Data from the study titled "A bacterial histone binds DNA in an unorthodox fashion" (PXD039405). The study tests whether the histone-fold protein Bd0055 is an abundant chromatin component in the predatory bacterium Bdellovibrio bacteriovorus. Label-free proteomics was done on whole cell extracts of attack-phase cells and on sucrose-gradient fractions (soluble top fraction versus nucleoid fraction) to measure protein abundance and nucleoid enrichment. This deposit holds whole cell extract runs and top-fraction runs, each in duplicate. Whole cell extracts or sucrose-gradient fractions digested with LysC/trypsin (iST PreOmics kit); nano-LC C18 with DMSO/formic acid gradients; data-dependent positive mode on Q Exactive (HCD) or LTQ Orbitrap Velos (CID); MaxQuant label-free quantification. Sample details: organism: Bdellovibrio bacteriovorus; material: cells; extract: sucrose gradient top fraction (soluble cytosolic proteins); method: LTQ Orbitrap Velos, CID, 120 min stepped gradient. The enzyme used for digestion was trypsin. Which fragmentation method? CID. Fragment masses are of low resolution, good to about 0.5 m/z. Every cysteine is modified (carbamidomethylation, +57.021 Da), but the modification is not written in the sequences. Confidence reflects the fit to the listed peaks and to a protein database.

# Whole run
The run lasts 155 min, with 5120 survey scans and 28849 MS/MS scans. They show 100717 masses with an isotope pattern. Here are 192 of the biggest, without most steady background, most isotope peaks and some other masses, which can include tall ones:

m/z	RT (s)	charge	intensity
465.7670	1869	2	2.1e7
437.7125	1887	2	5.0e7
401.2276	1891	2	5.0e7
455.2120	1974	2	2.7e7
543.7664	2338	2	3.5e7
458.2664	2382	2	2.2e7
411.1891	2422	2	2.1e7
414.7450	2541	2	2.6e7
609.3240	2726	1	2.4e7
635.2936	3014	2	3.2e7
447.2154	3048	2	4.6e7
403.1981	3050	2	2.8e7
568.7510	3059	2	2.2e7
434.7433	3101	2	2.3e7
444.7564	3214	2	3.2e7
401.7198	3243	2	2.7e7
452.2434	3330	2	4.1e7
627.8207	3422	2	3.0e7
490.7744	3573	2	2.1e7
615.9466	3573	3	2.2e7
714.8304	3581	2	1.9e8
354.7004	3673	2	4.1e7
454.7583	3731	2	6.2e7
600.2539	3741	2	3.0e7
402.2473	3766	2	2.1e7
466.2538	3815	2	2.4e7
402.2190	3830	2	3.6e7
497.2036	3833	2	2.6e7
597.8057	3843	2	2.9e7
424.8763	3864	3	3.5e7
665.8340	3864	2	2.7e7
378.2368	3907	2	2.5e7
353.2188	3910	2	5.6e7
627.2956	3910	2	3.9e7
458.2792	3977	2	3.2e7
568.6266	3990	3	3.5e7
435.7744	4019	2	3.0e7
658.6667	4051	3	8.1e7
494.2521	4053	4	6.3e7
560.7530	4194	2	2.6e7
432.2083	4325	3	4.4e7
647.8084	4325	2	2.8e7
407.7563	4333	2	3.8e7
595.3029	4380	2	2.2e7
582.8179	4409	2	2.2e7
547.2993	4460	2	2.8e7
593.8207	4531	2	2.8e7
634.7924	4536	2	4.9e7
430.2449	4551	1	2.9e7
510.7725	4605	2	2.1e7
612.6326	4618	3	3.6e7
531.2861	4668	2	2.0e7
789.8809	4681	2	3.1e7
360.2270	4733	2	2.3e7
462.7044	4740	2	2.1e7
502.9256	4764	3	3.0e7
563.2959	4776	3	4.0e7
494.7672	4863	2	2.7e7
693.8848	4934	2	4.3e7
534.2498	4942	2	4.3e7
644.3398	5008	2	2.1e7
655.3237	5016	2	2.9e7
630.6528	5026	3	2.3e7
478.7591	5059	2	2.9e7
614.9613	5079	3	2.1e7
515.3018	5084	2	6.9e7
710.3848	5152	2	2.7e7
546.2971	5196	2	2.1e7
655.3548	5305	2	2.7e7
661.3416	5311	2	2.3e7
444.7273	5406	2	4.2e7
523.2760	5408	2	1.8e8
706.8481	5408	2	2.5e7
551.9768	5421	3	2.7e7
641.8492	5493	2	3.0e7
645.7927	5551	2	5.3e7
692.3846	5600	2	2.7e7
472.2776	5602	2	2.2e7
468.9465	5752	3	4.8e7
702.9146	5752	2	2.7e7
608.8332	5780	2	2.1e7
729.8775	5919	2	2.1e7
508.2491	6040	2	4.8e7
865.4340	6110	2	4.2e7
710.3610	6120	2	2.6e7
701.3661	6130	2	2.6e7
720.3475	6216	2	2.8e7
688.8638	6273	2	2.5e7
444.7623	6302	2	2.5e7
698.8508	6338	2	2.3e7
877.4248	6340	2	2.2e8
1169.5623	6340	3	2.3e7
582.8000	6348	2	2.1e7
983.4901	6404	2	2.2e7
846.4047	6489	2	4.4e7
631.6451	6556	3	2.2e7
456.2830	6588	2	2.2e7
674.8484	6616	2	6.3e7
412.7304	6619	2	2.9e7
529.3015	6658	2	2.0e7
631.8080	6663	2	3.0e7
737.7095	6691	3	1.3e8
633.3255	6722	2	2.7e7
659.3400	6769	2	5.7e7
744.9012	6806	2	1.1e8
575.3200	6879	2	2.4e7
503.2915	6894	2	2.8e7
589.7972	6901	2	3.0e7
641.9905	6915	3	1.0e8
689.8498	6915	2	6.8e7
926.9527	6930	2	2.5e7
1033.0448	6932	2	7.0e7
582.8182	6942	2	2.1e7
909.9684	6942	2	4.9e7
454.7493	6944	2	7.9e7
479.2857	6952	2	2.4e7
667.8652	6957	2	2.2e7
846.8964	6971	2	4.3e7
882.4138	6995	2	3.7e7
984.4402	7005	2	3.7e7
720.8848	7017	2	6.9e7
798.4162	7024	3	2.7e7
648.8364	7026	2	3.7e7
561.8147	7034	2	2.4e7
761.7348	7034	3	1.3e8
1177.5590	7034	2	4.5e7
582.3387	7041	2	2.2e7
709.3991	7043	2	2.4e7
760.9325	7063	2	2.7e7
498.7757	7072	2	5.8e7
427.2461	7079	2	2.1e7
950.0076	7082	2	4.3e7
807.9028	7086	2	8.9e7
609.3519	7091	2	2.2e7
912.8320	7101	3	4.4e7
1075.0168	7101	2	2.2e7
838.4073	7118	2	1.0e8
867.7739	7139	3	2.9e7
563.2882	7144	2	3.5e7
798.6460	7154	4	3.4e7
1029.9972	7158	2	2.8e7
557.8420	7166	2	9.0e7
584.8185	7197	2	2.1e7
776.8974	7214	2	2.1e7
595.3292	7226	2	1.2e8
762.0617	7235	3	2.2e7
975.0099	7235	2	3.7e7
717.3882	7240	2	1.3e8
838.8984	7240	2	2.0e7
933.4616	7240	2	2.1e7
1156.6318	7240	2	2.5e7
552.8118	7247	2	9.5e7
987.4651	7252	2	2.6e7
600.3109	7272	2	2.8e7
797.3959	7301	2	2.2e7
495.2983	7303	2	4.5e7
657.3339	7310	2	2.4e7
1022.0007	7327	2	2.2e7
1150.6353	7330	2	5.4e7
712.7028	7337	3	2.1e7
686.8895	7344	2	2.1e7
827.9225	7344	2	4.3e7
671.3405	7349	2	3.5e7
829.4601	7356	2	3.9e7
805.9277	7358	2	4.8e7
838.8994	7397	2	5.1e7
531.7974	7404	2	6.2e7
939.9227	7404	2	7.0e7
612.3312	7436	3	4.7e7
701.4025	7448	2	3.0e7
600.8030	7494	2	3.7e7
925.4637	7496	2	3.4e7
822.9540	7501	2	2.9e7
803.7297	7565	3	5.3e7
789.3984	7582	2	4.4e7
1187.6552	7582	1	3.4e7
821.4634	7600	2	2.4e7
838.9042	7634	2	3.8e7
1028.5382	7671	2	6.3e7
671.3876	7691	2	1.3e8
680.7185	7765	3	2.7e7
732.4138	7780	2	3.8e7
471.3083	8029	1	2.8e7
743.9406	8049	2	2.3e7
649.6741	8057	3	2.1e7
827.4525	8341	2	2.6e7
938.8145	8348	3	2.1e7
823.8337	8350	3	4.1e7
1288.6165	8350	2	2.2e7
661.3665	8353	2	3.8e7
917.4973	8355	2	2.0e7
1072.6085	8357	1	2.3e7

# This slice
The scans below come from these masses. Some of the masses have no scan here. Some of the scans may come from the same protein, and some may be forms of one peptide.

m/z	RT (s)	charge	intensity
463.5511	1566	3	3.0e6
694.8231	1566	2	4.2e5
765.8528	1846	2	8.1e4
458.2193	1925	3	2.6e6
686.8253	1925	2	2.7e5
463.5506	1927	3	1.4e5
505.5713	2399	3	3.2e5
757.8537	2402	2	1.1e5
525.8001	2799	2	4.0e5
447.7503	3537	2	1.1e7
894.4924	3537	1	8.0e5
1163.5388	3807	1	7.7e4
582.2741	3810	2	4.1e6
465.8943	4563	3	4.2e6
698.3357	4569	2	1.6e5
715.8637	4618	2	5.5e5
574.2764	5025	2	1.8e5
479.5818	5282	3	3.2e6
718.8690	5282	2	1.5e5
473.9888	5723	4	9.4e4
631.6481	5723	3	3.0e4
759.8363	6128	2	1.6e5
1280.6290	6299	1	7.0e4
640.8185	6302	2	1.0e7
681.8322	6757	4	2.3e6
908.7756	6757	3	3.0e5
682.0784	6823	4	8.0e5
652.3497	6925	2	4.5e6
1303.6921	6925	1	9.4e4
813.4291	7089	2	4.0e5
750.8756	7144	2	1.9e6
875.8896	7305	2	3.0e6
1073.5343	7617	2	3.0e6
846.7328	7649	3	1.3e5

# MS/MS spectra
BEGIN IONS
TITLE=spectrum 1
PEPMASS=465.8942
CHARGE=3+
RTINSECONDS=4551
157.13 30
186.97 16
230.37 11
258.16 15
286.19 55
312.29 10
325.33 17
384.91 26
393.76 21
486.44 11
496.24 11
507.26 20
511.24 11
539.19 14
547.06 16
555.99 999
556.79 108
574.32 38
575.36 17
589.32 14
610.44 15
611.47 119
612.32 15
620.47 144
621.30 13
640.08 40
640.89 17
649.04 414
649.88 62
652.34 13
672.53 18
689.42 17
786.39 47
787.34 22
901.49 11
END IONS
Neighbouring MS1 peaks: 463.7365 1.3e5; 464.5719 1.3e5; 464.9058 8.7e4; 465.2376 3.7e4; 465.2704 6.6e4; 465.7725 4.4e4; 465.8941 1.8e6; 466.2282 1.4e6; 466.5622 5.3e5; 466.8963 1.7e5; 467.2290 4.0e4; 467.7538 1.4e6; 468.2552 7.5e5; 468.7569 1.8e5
Fragment annotation:
555.99: y9 2+
649.04: y11 2+
620.47: y10 2+
611.47: b11 2+ or y10-H2O 2+
286.19: b3
786.39: y6
640.08: y11-H2O 2+
574.32: y4
384.91: y6-H2O 2+
787.34: y6 isotope
393.76: y6 2+
575.36: y4 isotope
What it could be:
* VGEPLNPDDFHR - very high
From: N-acetyltransferase domain-containing protein (Bd2465, Q6MKD4)

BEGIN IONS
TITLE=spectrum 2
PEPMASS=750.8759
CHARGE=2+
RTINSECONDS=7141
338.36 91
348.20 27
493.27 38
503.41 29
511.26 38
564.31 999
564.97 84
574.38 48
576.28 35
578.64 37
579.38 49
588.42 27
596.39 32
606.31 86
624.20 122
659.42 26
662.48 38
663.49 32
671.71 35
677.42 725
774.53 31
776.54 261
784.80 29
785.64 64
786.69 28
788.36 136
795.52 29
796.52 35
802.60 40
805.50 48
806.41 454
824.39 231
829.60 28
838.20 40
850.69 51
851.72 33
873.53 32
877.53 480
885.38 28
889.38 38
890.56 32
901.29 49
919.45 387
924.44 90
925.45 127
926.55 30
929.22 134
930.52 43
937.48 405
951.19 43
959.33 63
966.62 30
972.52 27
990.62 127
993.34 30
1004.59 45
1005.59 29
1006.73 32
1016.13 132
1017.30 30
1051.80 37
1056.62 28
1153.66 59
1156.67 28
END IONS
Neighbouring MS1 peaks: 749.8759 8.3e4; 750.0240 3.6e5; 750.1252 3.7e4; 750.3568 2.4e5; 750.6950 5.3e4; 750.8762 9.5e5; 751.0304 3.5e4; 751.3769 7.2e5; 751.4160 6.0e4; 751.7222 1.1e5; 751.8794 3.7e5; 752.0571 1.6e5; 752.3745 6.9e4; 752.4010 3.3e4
Fragment annotation:
564.31: y4
677.42: y5
877.53: y7
806.41: b7-H2O
937.48: b8
919.45: b8-H2O
776.54: y6
824.39: b7
990.62: y8
624.20: b5
338.36: y2
606.31: b5-H2O
1153.66: y9
511.26: b4
493.27: b4-H2O
596.39: a5
972.52: y8-H2O
348.20: b3
659.42: y5-H2O
What it could be:
* SMEYLTVIPEYR - very high
From: N-acetyltransferase domain-containing protein (Bd2465, Q6MKD4)

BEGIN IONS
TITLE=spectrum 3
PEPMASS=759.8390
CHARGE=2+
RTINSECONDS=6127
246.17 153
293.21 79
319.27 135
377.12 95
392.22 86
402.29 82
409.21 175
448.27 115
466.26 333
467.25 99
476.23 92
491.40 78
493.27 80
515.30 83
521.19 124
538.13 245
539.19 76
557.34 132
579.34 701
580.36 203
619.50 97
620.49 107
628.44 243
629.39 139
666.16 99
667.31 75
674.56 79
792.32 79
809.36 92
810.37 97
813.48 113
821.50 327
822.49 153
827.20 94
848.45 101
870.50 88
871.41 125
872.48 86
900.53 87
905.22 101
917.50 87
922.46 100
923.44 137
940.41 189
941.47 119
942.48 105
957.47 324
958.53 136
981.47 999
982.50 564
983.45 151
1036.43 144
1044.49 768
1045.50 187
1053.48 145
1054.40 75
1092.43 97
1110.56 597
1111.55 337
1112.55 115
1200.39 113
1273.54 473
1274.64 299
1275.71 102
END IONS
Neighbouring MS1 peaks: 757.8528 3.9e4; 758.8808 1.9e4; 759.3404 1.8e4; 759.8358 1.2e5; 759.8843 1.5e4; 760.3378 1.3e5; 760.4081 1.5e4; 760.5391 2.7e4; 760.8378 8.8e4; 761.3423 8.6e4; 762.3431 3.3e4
Fragment annotation:
981.47: y8
579.34: y5
1110.56: y9
982.50: y8 isotope
1273.54: y10
1111.55: y9 isotope
466.26: y4
821.50: y7
1274.64: y10 isotope
538.13: b4
580.36: y5 isotope
940.41: b7
409.21: b3
246.17: b2
822.49: y7 isotope
1053.48: b8
1036.43: b8-NH3
923.44: b7-NH3
319.27: y3
521.19: b4-NH3
941.47: b7 isotope
448.27: y4-H2O
1200.39: b9
922.46: b7-H2O
467.25: y4 isotope
810.37: b6-NH3
827.20: b6
809.36: b6-H2O
392.22: b3-NH3
674.56: y6-H2O
491.40: y8 2+
539.19: b4 isotope
1054.40: b8 isotope
What it could be:
* MNYECEILM[+15.9949]TAK - very high
From: N-acetyltransferase domain-containing protein (Bd2465, Q6MKD4)

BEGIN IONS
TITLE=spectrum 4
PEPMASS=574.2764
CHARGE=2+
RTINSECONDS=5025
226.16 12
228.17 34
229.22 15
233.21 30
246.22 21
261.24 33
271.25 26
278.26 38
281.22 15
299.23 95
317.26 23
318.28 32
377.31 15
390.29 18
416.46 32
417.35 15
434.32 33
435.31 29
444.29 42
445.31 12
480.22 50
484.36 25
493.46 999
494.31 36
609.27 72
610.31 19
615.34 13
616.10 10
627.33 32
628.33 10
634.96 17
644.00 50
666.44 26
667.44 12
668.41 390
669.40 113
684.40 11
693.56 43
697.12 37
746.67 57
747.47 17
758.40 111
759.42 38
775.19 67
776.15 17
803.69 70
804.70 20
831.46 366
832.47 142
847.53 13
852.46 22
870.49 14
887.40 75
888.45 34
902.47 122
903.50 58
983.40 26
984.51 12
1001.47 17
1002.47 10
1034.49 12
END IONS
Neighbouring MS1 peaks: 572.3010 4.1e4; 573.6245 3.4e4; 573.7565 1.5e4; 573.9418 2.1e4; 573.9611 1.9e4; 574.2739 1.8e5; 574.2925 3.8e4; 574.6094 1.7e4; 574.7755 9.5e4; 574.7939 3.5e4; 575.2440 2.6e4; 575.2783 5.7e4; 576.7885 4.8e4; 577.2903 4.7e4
Fragment annotation:
493.46: y9-H2O 2+
668.41: y6
831.46: y7
832.47: y7 isotope
902.47: y8
669.40: y6 isotope
299.23: b4-H2O
609.27: b6-H2O
903.50: y8 isotope
480.22: b5
278.26: y2
228.17: b3-H2O
627.33: b6
666.44: b7-H2O
983.40: b10-H2O
317.26: b4
852.46: b9-H2O
246.22: b3
610.31: b6-H2O isotope
1001.47: b10
377.31: y3
870.49: b9
667.44: b7-H2O isotope
984.51: b10-H2O isotope
628.33: b6 isotope
1002.47: b10 isotope
What it could be:
* SGTAYFGSVMK - very high
From: N-acetyltransferase domain-containing protein (Bd2465, Q6MKD4)

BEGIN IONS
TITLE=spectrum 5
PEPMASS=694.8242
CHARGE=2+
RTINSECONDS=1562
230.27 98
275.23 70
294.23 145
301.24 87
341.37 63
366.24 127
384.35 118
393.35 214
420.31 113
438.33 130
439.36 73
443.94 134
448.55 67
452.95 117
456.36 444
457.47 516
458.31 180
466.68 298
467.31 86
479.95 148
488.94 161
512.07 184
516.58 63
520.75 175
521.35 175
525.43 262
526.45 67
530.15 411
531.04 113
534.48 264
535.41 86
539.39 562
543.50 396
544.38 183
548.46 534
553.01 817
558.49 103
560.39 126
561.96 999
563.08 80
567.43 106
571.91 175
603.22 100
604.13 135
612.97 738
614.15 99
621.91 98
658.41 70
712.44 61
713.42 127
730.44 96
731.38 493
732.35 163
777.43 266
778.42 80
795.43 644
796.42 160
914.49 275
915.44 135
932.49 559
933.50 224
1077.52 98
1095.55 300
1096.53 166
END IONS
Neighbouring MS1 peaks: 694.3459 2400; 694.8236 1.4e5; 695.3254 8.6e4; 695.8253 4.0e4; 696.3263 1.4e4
Fragment annotation:
795.43: b7
932.49: b8
548.46: b9 2+
731.38: y5
1095.55: b9
914.49: b8-H2O
777.43: b7-H2O
933.50: b8 isotope
1096.53: b9 isotope
732.35: y5 isotope
796.42: b7 isotope
294.23: y2
366.24: y5 2+
558.49: y8 2+
1077.52: b9-H2O
658.41: b6
What it could be:
* SDALRDHHYM[+15.9949]K - very high
From: N-acetyltransferase domain-containing protein (Bd2465, Q6MKD4)

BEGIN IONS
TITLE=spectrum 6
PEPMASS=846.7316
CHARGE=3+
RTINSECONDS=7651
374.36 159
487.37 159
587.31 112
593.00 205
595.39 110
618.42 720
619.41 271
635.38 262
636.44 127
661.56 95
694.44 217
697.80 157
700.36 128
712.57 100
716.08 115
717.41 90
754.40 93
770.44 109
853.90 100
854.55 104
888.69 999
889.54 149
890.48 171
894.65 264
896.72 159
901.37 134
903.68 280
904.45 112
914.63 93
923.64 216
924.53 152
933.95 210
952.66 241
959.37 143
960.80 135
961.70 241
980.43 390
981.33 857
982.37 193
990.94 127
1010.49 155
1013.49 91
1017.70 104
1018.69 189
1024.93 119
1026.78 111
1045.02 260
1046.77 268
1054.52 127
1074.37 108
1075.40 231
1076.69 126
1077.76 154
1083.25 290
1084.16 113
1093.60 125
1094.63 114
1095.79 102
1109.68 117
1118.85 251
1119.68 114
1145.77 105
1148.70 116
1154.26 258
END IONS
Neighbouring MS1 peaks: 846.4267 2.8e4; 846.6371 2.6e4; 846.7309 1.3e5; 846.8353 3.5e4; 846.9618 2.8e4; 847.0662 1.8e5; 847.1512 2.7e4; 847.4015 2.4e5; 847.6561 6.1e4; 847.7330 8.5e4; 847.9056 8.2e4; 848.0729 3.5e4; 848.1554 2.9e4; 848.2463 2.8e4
Fragment annotation:
618.42: y6
1083.25: b20 2+
903.68: b17 2+
619.41: y6 isotope
894.65: b17-H2O 2+
1154.26: b22 2+
1118.85: b21 2+
694.44: b7
1018.69: y9
487.37: y5
374.36: y4
1026.78: b19 2+
595.39: b6
853.90: b16 2+
1013.49: b10
What it could be:
* VHSGTIVFGDYDGDGWVDMLAAGR - very high
From: Rhs family protein (rhs, Q6MQX4)

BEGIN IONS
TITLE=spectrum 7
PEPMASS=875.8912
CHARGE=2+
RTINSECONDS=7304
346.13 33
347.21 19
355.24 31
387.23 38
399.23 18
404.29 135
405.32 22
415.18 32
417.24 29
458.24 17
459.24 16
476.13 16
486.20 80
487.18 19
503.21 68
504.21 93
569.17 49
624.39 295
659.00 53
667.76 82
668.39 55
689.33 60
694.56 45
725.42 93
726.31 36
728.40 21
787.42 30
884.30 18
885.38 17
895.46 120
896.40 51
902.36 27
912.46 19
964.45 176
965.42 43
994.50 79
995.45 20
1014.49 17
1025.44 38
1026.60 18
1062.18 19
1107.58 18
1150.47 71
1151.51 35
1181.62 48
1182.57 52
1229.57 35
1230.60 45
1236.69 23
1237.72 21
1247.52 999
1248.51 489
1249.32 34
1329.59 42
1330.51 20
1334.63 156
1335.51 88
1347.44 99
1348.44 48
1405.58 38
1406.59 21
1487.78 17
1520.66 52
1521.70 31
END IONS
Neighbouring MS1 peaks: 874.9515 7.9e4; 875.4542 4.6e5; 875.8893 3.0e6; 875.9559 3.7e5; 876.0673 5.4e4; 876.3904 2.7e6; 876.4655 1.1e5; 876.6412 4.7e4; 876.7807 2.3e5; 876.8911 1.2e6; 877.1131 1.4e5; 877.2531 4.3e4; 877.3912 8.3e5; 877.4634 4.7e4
Fragment annotation:
1247.52: y10
624.39: y10 2+
964.45: y8
1334.63: y11
404.29: y4
1347.44: b11
504.21: b5
1335.51: y11 isotope
667.76: y11 2+
486.20: b5-H2O
1150.47: y9
503.21: y5
689.33: y6
1520.66: y13
1348.44: b11 isotope
965.42: y8 isotope
1329.59: b11-H2O
387.23: y4-NH3
1405.58: y12
1151.51: y9 isotope
1229.57: y10-H2O
346.13: b3
1521.70: y13 isotope
787.42: b7
417.24: b4
902.36: b8
405.32: y4 isotope
1406.59: y12 isotope
1330.51: b11-H2O isotope
487.18: b5-H2O isotope
347.21: y3
What it could be:
* VMDASPWDCWVGTAR - very high
From: N-acetyltransferase domain-containing protein (Bd2465, Q6MKD4)

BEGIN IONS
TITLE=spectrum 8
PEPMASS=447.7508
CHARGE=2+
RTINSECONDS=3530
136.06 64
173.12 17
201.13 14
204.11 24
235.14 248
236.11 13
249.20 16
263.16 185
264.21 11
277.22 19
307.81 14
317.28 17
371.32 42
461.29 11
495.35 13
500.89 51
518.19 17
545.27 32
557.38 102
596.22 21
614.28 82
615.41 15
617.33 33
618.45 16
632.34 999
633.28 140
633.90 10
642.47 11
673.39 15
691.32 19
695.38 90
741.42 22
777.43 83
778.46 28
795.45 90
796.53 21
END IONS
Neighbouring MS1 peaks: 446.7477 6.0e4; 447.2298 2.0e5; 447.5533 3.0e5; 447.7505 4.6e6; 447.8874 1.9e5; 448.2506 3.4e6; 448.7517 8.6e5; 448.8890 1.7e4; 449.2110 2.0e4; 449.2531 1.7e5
Fragment annotation:
632.34: y6
235.14: a2
263.16: b2
633.28: y6 isotope
795.45: y7
777.43: y7-H2O
614.28: y6-H2O
136.06: imm Y
545.27: y5
204.11: y2
796.53: y7 isotope
691.32: b6
What it could be:
* VYSEVLGK - very high
From: N-acetyltransferase domain-containing protein (Bd2465, Q6MKD4)

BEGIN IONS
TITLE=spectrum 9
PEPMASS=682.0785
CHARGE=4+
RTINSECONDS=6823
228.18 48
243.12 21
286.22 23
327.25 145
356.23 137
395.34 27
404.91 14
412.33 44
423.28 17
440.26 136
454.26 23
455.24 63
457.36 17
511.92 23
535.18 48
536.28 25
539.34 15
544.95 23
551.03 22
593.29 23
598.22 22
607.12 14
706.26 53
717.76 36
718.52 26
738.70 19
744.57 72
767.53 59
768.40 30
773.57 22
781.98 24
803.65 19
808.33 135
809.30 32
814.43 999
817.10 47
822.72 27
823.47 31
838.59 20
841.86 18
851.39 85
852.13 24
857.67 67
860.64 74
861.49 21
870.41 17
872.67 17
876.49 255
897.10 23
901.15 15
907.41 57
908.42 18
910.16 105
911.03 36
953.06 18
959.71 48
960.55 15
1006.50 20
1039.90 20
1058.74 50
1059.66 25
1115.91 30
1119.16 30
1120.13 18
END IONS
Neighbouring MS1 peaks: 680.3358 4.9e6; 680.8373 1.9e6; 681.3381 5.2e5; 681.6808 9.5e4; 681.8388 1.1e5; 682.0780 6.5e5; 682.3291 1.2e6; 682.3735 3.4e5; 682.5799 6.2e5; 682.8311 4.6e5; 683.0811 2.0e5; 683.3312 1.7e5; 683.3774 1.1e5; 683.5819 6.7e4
Fragment annotation:
814.43: y21 3+
876.49: y23 3+
808.33: y7
910.16: b16 2+
851.39: b15-H2O 2+ or y22-H2O 3+
907.41: y8
1058.74: y18 2+
535.18: y5
959.71: b17 2+
809.30: y7 isotope
593.29: b6-NH3
286.22: b3
908.42: y8 isotope
What it could be:
* VGEPLNPDDFHRNDIVVCLTDN[+0.9840]GK - high
From: N-acetyltransferase domain-containing protein (Bd2465, Q6MKD4)

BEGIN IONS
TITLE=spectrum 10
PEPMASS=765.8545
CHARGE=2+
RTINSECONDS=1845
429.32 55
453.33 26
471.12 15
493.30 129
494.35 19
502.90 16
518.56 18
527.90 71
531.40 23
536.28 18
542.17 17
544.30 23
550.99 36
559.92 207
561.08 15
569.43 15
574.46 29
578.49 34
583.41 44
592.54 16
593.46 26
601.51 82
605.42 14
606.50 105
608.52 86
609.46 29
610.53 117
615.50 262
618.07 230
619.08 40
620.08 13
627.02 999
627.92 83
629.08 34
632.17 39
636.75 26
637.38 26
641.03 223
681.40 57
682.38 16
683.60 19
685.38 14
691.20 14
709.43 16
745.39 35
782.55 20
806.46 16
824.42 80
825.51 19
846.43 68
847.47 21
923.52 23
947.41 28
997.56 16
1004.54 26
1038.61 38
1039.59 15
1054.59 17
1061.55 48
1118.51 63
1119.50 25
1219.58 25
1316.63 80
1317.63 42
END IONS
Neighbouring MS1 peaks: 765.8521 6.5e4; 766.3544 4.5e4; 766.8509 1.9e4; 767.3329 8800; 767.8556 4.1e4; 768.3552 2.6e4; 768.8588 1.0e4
Fragment annotation:
559.92: y11 2+
493.30: y4
610.53: y12 2+
601.51: y12-H2O 2+
1316.63: y13
846.43: y7
1118.51: y11
1061.55: y10
1317.63: y13 isotope
1038.61: b11
745.39: y6
947.41: y8
1004.54: y9
1219.58: y12
1119.50: y11 isotope
923.52: b10
531.40: y10 2+
847.47: y7 isotope
494.35: y4 isotope
1039.59: b11 isotope
685.38: b8
What it could be:
* TLPTGGGTTHDNM[+15.9949]GR - very high
From: YdiY protein (ydiY, Q6MRC5)

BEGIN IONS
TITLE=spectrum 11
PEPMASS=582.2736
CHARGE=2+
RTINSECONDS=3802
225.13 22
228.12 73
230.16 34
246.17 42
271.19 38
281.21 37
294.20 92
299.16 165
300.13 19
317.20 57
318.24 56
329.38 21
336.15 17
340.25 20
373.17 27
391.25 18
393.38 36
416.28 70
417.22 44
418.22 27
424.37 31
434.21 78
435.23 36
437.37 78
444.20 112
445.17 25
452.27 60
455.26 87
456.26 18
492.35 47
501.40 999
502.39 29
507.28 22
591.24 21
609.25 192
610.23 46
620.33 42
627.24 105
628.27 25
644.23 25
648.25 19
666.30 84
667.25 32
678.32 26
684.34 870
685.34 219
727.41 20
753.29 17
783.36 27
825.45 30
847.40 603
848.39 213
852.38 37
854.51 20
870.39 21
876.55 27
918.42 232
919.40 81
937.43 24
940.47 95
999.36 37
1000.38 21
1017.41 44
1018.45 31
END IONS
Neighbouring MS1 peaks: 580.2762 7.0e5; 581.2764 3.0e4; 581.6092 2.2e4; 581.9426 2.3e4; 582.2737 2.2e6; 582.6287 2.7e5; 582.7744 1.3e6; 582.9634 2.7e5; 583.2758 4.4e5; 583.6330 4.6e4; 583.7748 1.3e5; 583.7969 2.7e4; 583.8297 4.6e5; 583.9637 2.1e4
Compared with scan 4, this peptide measures about 15.99 Da heavier. The peaks in common include scan 4's b3, b4, b6 and b9. Shifted by that mass: that scan's b10 to 1017.41, y2 to 294.20, y6 to 684.34, y7 to 847.40, y8 to 918.42.
Fragment annotation:
501.40: y9-H2O 2+
684.34: y6
847.40: y7
918.42: y8
685.34: y6 isotope
848.39: y7 isotope
609.25: b6-H2O
299.16: b4-H2O
627.24: b6
294.20: y2
666.30: b7-H2O or y6-H2O
919.40: y8 isotope
228.12: b3-H2O
317.20: b4
610.23: b6-H2O isotope
1017.41: b10
246.17: b3
852.38: b9-H2O
999.36: b10-H2O
1018.45: b10 isotope
628.27: b6 isotope
1000.38: b10-H2O isotope
870.39: b9
753.29: b8-H2O
What it could be:
* SGTAYFGSVM[+15.9949]K - very high
From: N-acetyltransferase domain-containing protein (Bd2465, Q6MKD4)

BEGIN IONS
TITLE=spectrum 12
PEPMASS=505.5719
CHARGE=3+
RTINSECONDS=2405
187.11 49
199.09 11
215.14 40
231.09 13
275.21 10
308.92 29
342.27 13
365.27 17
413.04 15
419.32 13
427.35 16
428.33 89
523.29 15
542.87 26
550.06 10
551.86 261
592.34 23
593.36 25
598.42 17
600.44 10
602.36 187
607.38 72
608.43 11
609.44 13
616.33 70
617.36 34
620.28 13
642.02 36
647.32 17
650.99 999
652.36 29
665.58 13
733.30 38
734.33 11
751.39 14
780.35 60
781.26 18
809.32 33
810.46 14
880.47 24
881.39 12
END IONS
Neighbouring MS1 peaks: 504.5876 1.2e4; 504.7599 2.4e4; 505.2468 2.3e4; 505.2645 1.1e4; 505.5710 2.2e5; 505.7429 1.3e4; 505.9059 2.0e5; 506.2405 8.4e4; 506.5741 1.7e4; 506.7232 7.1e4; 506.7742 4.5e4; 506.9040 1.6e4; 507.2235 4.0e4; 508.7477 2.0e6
Fragment annotation:
650.99: y13 2+
551.86: y11 2+
602.36: y12 2+
428.33: y13-H2O 3+
187.11: a2
542.87: y11-H2O 2+
593.36: y12-H2O 2+
592.34: y5
What it could be:
* TLPTGGGTTHDNMGR - very high
From: YdiY protein (ydiY, Q6MRC5)

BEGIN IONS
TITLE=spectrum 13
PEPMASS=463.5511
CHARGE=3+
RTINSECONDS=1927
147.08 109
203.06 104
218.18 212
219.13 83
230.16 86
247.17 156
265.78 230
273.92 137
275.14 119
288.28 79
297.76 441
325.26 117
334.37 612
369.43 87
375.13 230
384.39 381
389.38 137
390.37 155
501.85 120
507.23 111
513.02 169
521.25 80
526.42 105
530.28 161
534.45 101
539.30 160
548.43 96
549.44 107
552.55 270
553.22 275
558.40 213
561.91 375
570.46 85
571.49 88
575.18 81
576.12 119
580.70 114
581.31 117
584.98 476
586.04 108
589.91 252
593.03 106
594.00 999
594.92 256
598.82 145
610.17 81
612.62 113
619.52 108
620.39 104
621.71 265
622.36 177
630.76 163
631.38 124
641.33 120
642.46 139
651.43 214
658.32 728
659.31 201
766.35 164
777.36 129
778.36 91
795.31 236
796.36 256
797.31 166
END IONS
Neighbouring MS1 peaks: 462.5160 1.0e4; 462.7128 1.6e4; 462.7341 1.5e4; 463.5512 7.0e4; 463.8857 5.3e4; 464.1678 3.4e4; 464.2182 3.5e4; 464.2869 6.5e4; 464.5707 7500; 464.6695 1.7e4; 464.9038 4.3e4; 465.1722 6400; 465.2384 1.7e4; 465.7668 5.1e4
Same neutral mass as scan 5, in a different charge state, but 6 min later. Shared peaks include that scan's b6, b7, b9 2+ and y8 2+.
Fragment annotation:
594.00: y9 2+ or y4
658.32: b6
584.98: y9-H2O 2+
297.76: y4 2+
621.71: b10 2+
795.31: b7
651.43: y10 2+
558.40: y8 2+
659.31: b6 isotope
273.92: b3
501.85: y7 2+
147.08: y1
203.06: b2
548.43: b9 2+
What it could be:
* SDALRDHHYM[+15.9949]K - very high
From: N-acetyltransferase domain-containing protein (Bd2465, Q6MKD4)

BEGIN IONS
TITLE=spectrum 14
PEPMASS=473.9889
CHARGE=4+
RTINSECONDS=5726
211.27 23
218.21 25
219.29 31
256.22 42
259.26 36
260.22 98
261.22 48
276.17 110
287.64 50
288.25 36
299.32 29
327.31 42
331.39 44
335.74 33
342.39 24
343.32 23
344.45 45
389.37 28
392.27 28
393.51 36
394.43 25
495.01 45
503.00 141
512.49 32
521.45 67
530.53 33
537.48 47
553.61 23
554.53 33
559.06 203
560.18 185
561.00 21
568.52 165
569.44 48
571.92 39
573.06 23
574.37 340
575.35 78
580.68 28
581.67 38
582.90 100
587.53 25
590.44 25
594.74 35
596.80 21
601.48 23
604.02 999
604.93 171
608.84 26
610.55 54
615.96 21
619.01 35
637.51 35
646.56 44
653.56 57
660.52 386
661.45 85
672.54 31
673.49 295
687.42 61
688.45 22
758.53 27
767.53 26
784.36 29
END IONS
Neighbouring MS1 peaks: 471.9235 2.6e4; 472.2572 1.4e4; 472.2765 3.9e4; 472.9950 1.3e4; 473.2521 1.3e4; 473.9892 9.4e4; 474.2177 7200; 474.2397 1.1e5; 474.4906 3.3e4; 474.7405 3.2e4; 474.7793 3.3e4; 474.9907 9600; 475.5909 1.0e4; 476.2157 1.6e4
Fragment annotation:
604.02: b11 2+
660.52: b12 2+
574.37: y5
559.06: y15 3+ or b10-H2O 2+
568.52: b10 2+
503.00: y9 2+ or b9 2+
582.90: y16 3+
575.35: y5 isotope
687.42: y6
219.29: b2
688.45: y6 isotope
What it could be:
* FALPDHAHDMAIVDVNK - very high
From: Rhs family protein (rhs, Q6MQX4)

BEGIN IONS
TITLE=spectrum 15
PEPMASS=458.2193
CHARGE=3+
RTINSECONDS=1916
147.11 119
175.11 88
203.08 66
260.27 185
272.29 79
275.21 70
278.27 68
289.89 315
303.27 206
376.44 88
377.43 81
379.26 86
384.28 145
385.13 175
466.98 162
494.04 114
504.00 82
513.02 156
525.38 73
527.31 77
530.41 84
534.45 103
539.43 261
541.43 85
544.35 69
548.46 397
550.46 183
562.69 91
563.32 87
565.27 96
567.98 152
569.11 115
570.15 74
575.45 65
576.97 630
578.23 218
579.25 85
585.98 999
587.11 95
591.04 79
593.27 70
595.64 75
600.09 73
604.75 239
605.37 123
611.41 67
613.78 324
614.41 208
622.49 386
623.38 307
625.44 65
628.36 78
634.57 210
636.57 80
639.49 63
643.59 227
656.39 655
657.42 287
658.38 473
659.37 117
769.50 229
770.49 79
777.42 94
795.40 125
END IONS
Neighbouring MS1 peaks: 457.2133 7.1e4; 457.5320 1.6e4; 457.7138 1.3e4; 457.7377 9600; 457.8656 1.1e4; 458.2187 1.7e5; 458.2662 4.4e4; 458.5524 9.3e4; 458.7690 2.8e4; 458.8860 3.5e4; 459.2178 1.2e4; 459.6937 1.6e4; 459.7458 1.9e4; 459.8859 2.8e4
Relative to scan 13, this peptide measures about 16.00 Da lighter. Shared peaks include scan 13's b2, b6, b7, b9 2+ and y1. Shifted by that mass, divided by the ion's charge: that scan's b10 2+ to 613.78, y4 2+ to 289.89, y7 2+ to 494.04, y8 2+ to 550.46, y10 2+ to 643.59.
Fragment annotation:
585.98: y9 2+
658.38: b6
548.46: b9 2+
613.78: b10 2+
289.89: y4 2+
539.43: b9-H2O 2+
643.59: y10 2+
578.23: y4
550.46: y8 2+
466.98: b8 2+
795.40: b7
147.11: y1
659.37: b6 isotope
494.04: y7 2+
175.11: a2
579.25: y4 isotope
272.29: b5 2+
278.27: y2
203.08: b2
What it could be:
* SDALRDHHYMK - very high
From: N-acetyltransferase domain-containing protein (Bd2465, Q6MKD4)

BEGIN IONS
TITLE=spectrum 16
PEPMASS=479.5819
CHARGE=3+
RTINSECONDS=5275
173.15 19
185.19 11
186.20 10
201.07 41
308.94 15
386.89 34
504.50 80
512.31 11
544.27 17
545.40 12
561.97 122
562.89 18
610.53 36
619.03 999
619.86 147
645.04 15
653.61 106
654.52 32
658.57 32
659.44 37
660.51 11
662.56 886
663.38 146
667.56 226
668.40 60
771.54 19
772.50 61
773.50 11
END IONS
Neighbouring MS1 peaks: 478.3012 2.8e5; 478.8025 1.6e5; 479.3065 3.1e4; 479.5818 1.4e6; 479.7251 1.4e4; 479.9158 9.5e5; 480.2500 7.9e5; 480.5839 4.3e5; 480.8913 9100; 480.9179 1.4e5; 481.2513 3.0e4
Fragment annotation:
619.03: y9 2+
662.56: y10 2+
561.97: y8 2+
653.61: y10-H2O 2+
504.50: y7 2+
201.07: b2
What it could be:
* LSNDVYEVWRR - high
From: N-acetyltransferase domain-containing protein (Bd2465, Q6MKD4)

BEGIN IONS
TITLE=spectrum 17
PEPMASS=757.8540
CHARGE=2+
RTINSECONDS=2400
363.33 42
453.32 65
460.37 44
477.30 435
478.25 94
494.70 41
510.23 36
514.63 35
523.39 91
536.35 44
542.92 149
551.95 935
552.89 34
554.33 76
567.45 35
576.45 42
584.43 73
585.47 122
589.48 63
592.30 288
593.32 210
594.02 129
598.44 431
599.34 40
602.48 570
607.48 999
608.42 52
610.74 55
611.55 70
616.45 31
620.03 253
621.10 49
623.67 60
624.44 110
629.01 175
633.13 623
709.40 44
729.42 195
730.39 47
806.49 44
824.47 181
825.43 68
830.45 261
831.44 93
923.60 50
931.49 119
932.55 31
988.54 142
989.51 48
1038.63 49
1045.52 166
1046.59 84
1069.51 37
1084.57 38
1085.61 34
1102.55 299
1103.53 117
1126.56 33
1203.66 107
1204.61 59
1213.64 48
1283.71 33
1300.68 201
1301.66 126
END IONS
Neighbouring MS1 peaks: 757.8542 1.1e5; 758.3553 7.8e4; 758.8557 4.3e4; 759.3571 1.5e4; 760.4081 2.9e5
Same neutral mass as scan 12, at another charge and at about the same time. Recurring here: scan 12's y5, y11 2+ and y12 2+.
Fragment annotation:
551.95: y11 2+
602.48: y12 2+
477.30: y4
1102.55: y11
592.30: y5
830.45: y7
1300.68: y13
729.42: y6
1045.52: y10
542.92: y11-H2O 2+
988.54: y9
1301.66: y13 isotope
931.49: y8
1103.53: y11 isotope
1203.66: y12
478.25: y4 isotope
831.44: y7 isotope
523.39: y10 2+
1046.59: y10 isotope
584.43: b7
1204.61: y12 isotope
923.60: b10
1038.63: b11
989.51: y9 isotope
730.39: y6 isotope
460.37: y4-NH3
363.33: y3
1084.57: y11-H2O
932.55: y8 isotope
What it could be:
* TLPTGGGTTHDNMGR - very high
From: YdiY protein (ydiY, Q6MRC5)

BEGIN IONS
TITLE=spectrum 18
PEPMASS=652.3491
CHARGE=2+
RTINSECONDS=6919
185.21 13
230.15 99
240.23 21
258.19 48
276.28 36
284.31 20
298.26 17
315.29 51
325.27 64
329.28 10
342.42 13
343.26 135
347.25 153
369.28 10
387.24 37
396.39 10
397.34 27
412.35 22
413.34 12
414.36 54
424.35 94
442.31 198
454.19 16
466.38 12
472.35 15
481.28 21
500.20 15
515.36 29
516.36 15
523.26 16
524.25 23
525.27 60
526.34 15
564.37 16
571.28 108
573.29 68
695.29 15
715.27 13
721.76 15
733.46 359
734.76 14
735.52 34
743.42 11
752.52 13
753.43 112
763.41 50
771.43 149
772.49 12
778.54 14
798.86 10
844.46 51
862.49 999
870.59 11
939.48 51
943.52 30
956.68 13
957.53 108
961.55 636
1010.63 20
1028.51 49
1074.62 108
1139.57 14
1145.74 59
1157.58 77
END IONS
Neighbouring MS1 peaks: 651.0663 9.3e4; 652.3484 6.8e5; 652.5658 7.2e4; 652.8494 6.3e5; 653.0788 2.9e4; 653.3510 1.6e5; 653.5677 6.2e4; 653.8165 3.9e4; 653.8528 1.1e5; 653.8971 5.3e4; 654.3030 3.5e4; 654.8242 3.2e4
Fragment annotation:
862.49: y7
961.55: y8
733.46: y6
442.31: b5
347.25: y3
771.43: b8
343.26: b4
753.43: b8-H2O
1074.62: y9
571.28: b6
957.53: b9
230.15: b3
424.35: b5-H2O
1157.58: b11
573.29: y10 2+
325.27: b4-H2O
1145.74: y10
414.36: a5
315.29: a4
844.46: y7-H2O
939.48: b9-H2O
1028.51: b10
258.19: y2-H2O
276.28: y2
943.52: y8-H2O
515.36: y4-H2O
481.28: y8 2+
772.49: b8 isotope
What it could be:
* SAALVESLWAEK - very high
From: N-acetyltransferase domain-containing protein (Bd2465, Q6MKD4)

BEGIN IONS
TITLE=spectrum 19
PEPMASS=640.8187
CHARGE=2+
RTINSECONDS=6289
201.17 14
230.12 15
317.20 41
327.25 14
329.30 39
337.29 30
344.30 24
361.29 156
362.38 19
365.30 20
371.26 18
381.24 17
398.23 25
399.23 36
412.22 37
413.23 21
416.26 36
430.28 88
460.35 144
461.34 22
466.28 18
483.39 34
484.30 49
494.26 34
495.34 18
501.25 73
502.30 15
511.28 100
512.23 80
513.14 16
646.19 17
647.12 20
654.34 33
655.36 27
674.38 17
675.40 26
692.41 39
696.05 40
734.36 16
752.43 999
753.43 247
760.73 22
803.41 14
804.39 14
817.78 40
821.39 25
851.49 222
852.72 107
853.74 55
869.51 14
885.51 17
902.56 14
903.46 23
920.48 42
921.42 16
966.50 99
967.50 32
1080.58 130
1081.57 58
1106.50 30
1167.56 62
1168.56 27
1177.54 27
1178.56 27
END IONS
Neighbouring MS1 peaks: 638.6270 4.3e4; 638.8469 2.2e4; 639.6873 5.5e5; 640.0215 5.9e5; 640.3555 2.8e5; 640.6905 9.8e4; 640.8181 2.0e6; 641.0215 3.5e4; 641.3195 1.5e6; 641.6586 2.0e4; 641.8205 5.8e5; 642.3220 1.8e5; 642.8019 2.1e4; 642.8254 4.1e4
Fragment annotation:
752.43: y5
753.43: y5 isotope
851.49: y6
361.29: y2
460.35: y3
1080.58: y8
511.28: b5-H2O
966.50: y7
430.28: b4
1167.56: y9
1081.57: y8 isotope
920.48: b8
692.41: b6
412.22: b4-H2O
967.50: y7 isotope
1106.50: b9
1168.56: y9 isotope
675.40: b6-NH3
821.39: b7
344.30: y2-NH3
903.46: b8-NH3
461.34: y3 isotope
362.38: y2 isotope
674.38: b6-H2O
921.42: b8 isotope
201.17: b2
803.41: b7-H2O
What it could be:
* LSNDVYEVWR - very high
From: N-acetyltransferase domain-containing protein (Bd2465, Q6MKD4)

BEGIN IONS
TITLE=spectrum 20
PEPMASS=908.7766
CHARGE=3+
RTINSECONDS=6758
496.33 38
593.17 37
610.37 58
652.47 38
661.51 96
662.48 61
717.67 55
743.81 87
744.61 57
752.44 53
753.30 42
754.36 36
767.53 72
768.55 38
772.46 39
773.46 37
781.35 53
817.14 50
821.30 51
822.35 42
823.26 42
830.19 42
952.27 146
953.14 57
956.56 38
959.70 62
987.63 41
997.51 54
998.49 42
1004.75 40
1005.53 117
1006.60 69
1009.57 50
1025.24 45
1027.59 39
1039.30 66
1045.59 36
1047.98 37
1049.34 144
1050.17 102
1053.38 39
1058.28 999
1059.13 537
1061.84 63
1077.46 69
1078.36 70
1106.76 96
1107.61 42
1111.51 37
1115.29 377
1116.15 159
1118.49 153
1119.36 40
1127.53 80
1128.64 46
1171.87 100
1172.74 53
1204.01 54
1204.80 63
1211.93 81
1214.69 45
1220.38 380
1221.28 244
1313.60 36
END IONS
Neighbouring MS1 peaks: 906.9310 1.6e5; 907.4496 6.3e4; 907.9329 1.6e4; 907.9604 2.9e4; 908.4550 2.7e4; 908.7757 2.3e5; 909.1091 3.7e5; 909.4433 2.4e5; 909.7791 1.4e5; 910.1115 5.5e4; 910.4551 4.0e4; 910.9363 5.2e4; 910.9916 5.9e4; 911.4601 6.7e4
Fragment annotation:
1058.28: y18 2+
1220.38: y21 2+
1115.29: y19 2+
1118.49: y10
952.27: y16 2+
1049.34: y18-H2O 2+ or y18-NH3 2+
1005.53: y9
1171.87: y20 2+
1006.60: y9 isotope
610.37: b6
1204.01: b21 2+
752.44: y13 2+
1009.57: y17 2+
1119.36: y10 isotope
496.33: b5
593.17: b6-NH3
What it could be:
* VGEPLNPDDFHRNDIVVCLTDNGK - very high
From: N-acetyltransferase domain-containing protein (Bd2465, Q6MKD4)

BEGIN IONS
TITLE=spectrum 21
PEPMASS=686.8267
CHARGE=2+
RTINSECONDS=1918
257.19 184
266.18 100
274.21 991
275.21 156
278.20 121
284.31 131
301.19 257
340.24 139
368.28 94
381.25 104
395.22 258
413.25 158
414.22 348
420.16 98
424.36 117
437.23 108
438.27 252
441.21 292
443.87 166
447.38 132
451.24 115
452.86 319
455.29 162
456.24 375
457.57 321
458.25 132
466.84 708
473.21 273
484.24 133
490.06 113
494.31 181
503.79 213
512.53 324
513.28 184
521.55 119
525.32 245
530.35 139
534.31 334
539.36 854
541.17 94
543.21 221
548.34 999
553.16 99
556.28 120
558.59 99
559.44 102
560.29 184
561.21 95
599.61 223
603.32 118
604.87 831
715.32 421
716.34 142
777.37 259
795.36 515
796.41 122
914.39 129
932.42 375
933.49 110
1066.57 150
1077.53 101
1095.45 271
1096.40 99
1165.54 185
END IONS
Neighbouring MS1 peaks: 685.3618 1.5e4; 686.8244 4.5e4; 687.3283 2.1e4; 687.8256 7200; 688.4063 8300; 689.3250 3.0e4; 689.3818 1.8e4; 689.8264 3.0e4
The same neutral mass as scan 15, at another charge and at about the same time. The peaks in common include that scan's b7, b8 2+, b9 2+ and y2.
Fragment annotation:
548.34: b9 2+
274.21: b3
466.84: b8 2+
795.36: b7
715.32: y5
932.42: b8
441.21: y3
1095.45: b9
777.37: b7-H2O
525.32: b5-H2O
543.21: b5
560.29: y4-H2O
716.34: y5 isotope
914.39: b8-H2O
796.41: b7 isotope
278.20: y2
933.49: b8 isotope
1077.53: b9-H2O
1096.40: b9 isotope
What it could be:
* SDALRDHHYMK - very high
From: N-acetyltransferase domain-containing protein (Bd2465, Q6MKD4)

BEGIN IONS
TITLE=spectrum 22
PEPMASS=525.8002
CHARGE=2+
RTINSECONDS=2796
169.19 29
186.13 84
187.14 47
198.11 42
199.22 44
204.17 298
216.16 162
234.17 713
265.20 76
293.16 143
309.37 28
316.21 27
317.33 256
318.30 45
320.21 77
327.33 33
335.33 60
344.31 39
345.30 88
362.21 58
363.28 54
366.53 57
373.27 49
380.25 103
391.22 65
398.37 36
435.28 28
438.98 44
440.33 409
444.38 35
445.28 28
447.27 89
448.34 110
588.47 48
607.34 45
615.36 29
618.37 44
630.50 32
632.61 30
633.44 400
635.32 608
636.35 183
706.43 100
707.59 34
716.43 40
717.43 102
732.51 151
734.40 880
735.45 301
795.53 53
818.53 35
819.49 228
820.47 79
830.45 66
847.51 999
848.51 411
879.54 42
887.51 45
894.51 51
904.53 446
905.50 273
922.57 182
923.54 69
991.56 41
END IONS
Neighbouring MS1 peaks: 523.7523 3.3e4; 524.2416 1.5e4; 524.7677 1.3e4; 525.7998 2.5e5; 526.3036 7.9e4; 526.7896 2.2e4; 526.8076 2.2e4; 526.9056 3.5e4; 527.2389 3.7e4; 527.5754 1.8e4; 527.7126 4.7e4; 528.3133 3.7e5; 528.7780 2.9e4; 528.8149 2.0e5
Compared with scan 8, the neutral mass is about 156.10 Da heavier. Recurring here: scan 8's y2 and y7. Shifted by that mass: that scan's b6 to 847.51 (b7 here).
Fragment annotation:
847.51: b7
734.40: b6
635.32: b5
904.53: b8
848.51: b7 isotope
735.45: b6 isotope
204.17: y2
905.50: b8 isotope
317.33: y3
819.49: a7
636.35: b5 isotope
717.43: b6-NH3
706.43: a6
186.13: y2-H2O
830.45: b7-NH3
391.22: a3
795.53: y7
894.51: y8
607.34: a5
887.51: b8-NH3
618.37: b5-NH3
716.43: b6-H2O
615.36: y6-NH3
What it could be:
* RVYSEVLGK - very high
From: N-acetyltransferase domain-containing protein (Bd2465, Q6MKD4)

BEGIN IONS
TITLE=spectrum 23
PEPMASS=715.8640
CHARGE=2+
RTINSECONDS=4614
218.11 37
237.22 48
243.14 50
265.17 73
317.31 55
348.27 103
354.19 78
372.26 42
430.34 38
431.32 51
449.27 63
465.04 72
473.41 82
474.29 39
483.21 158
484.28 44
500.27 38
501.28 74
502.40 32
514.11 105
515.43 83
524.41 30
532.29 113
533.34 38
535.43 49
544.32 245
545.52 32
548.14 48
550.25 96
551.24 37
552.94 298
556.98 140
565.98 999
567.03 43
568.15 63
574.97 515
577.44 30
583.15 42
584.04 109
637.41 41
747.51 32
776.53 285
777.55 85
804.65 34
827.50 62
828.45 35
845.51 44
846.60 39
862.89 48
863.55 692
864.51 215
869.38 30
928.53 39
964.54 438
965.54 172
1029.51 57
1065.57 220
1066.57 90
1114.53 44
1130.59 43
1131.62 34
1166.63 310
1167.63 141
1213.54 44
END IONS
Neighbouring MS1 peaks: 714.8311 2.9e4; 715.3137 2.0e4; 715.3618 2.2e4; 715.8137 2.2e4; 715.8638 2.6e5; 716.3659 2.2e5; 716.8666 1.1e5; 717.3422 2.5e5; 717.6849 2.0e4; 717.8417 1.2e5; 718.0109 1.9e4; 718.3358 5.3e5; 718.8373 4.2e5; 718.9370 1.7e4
Fragment annotation:
863.55: y8
574.97: y11-H2O 2+
964.54: y9
1166.63: y11
776.53: y7
544.32: y5
1065.57: y10
864.51: y8 isotope
965.54: y9 isotope
483.21: y9 2+
1167.63: y11 isotope
584.04: y11 2+
348.27: b3-H2O
550.25: b5-H2O
1066.57: y10 isotope
777.55: y7 isotope
265.17: b2
568.15: b5
449.27: b4-H2O
317.31: y3
237.22: a2
845.51: y8-H2O
1213.54: b11
1114.53: b10
637.41: b6-H2O
430.34: y4
218.11: y2
545.52: y5 isotope
869.38: b8-H2O
What it could be:
* YTTTTSTMNLVAK - very high
From: YdiY protein (ydiY, Q6MRC5)

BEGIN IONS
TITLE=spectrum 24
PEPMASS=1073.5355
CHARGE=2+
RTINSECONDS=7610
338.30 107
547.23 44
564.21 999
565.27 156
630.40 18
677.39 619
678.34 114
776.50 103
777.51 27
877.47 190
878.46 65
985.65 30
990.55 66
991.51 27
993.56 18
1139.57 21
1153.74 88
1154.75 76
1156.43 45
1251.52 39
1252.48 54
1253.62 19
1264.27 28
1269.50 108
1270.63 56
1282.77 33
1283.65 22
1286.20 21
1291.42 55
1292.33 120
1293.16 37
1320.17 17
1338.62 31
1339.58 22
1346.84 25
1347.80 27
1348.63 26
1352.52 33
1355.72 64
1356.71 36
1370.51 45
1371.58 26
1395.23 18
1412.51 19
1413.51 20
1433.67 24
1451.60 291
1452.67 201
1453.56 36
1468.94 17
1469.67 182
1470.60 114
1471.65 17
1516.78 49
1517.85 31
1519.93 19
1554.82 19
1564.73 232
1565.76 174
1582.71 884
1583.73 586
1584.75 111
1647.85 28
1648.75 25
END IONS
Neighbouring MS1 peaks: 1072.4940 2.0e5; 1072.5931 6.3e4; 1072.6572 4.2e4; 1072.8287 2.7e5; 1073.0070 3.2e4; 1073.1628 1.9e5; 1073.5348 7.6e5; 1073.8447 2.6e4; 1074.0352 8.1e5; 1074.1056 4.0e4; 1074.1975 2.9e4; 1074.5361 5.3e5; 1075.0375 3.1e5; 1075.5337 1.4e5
Against scan 2, the neutral mass is about 645.32 Da heavier. Recurring here: scan 2's y2, y4, y5, y6, y7, y8 and y9. Shifted by that mass: scan 2's b3 to 993.56 (b9 here), b4 to 1156.43 (b10 here), b5 to 1269.50 (b11 here), b7 to 1469.67 (b13 here), b8 to 1582.71 (b14 here).
Fragment annotation:
564.21: y4
1582.71: b14
677.39: y5
1583.73: b14 isotope
1451.60: b13-H2O
1564.73: b14-H2O
877.47: y7
1469.67: b13
565.27: y4 isotope
1470.60: b13 isotope
678.34: y5 isotope
1269.50: b11
338.30: y2
776.50: y6
1153.74: y9
1154.75: y9 isotope
990.55: y8
878.46: y7 isotope
1270.63: b11 isotope
1252.48: b11-NH3
1516.78: y12
1370.51: b12
1156.43: b10
547.23: y4-NH3
1251.52: b11-H2O
1352.52: b12-H2O
1282.77: y10
1517.85: y12 isotope
1647.85: y13
777.51: y6 isotope
991.51: y8 isotope
1371.58: b12 isotope
1648.75: y13 isotope
1283.65: y10 isotope
1139.57: b10-NH3
1253.62: b11-NH3 isotope
993.56: b9
630.40: b6
What it could be:
* GINTLMSM[+15.9949]EYLTVIPEYR - very high
From: N-acetyltransferase domain-containing protein (Bd2465, Q6MKD4)

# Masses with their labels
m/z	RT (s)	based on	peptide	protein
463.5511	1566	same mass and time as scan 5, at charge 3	SDALRDHHYM[+15.9949]K	N-acetyltransferase domain-containing protein (Q6MKD4)
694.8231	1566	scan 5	SDALRDHHYM[+15.9949]K	N-acetyltransferase domain-containing protein (Q6MKD4)
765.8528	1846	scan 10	TLPTGGGTTHDNM[+15.9949]GR	ydiY
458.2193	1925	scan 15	SDALRDHHYMK	N-acetyltransferase domain-containing protein (Q6MKD4)
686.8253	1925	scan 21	SDALRDHHYMK	N-acetyltransferase domain-containing protein (Q6MKD4)
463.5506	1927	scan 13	SDALRDHHYM[+15.9949]K	N-acetyltransferase domain-containing protein (Q6MKD4)
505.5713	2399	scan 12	TLPTGGGTTHDNMGR	ydiY
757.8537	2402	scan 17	TLPTGGGTTHDNMGR	ydiY
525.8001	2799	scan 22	RVYSEVLGK	N-acetyltransferase domain-containing protein (Q6MKD4)
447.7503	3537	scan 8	VYSEVLGK	N-acetyltransferase domain-containing protein (Q6MKD4)
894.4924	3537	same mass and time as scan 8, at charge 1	VYSEVLGK	N-acetyltransferase domain-containing protein (Q6MKD4)
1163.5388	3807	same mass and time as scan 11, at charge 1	SGTAYFGSVM[+15.9949]K	N-acetyltransferase domain-containing protein (Q6MKD4)
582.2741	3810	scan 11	SGTAYFGSVM[+15.9949]K	N-acetyltransferase domain-containing protein (Q6MKD4)
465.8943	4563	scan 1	VGEPLNPDDFHR	N-acetyltransferase domain-containing protein (Q6MKD4)
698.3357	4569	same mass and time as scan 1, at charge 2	VGEPLNPDDFHR	N-acetyltransferase domain-containing protein (Q6MKD4)
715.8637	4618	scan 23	YTTTTSTMNLVAK	ydiY
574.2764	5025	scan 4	SGTAYFGSVMK	N-acetyltransferase domain-containing protein (Q6MKD4)
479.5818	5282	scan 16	LSNDVYEVWRR	N-acetyltransferase domain-containing protein (Q6MKD4)
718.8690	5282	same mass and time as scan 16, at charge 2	LSNDVYEVWRR	N-acetyltransferase domain-containing protein (Q6MKD4)
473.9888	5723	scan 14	FALPDHAHDMAIVDVNK	rhs
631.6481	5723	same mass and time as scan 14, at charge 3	FALPDHAHDMAIVDVNK	rhs
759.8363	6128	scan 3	MNYECEILM[+15.9949]TAK	N-acetyltransferase domain-containing protein (Q6MKD4)
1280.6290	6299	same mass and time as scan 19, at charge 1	LSNDVYEVWR	N-acetyltransferase domain-containing protein (Q6MKD4)
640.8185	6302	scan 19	LSNDVYEVWR	N-acetyltransferase domain-containing protein (Q6MKD4)
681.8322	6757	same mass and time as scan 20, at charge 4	VGEPLNPDDFHRNDIVVCLTDNGK	N-acetyltransferase domain-containing protein (Q6MKD4)
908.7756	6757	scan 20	VGEPLNPDDFHRNDIVVCLTDNGK	N-acetyltransferase domain-containing protein (Q6MKD4)
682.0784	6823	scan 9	VGEPLNPDDFHRNDIVVCLTDN[+0.9840]GK	N-acetyltransferase domain-containing protein (Q6MKD4)
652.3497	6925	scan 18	SAALVESLWAEK	N-acetyltransferase domain-containing protein (Q6MKD4)
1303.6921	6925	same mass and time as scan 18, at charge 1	SAALVESLWAEK	N-acetyltransferase domain-containing protein (Q6MKD4)
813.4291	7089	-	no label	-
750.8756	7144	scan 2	SMEYLTVIPEYR	N-acetyltransferase domain-containing protein (Q6MKD4)
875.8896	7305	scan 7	VMDASPWDCWVGTAR	N-acetyltransferase domain-containing protein (Q6MKD4)
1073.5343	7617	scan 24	GINTLMSM[+15.9949]EYLTVIPEYR	N-acetyltransferase domain-containing protein (Q6MKD4)
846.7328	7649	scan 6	VHSGTIVFGDYDGDGWVDMLAAGR	rhs

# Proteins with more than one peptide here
- Scans 1, 2, 3, 4, 5, 7, 8, 9, 11, 13, 15, 16, 18, 19, 20, 21, 22 and 24: 13 peptides of N-acetyltransferase domain-containing protein (Bd2465, Q6MKD4). These scans cover residues 21-63, 77-87, 101-118, 137-151, 163-185 and 196-207 of its 225 residues.
- Scans 6 and 14: 2 peptides of Rhs family protein (rhs, Q6MQX4). These scans cover residues 54-77 and 144-160 of its 545 residues.
- Scans 10, 12, 17 and 23: 2 peptides of YdiY protein (ydiY, Q6MRC5). These scans cover residues 144-158 and 225-237 of its 238 residues.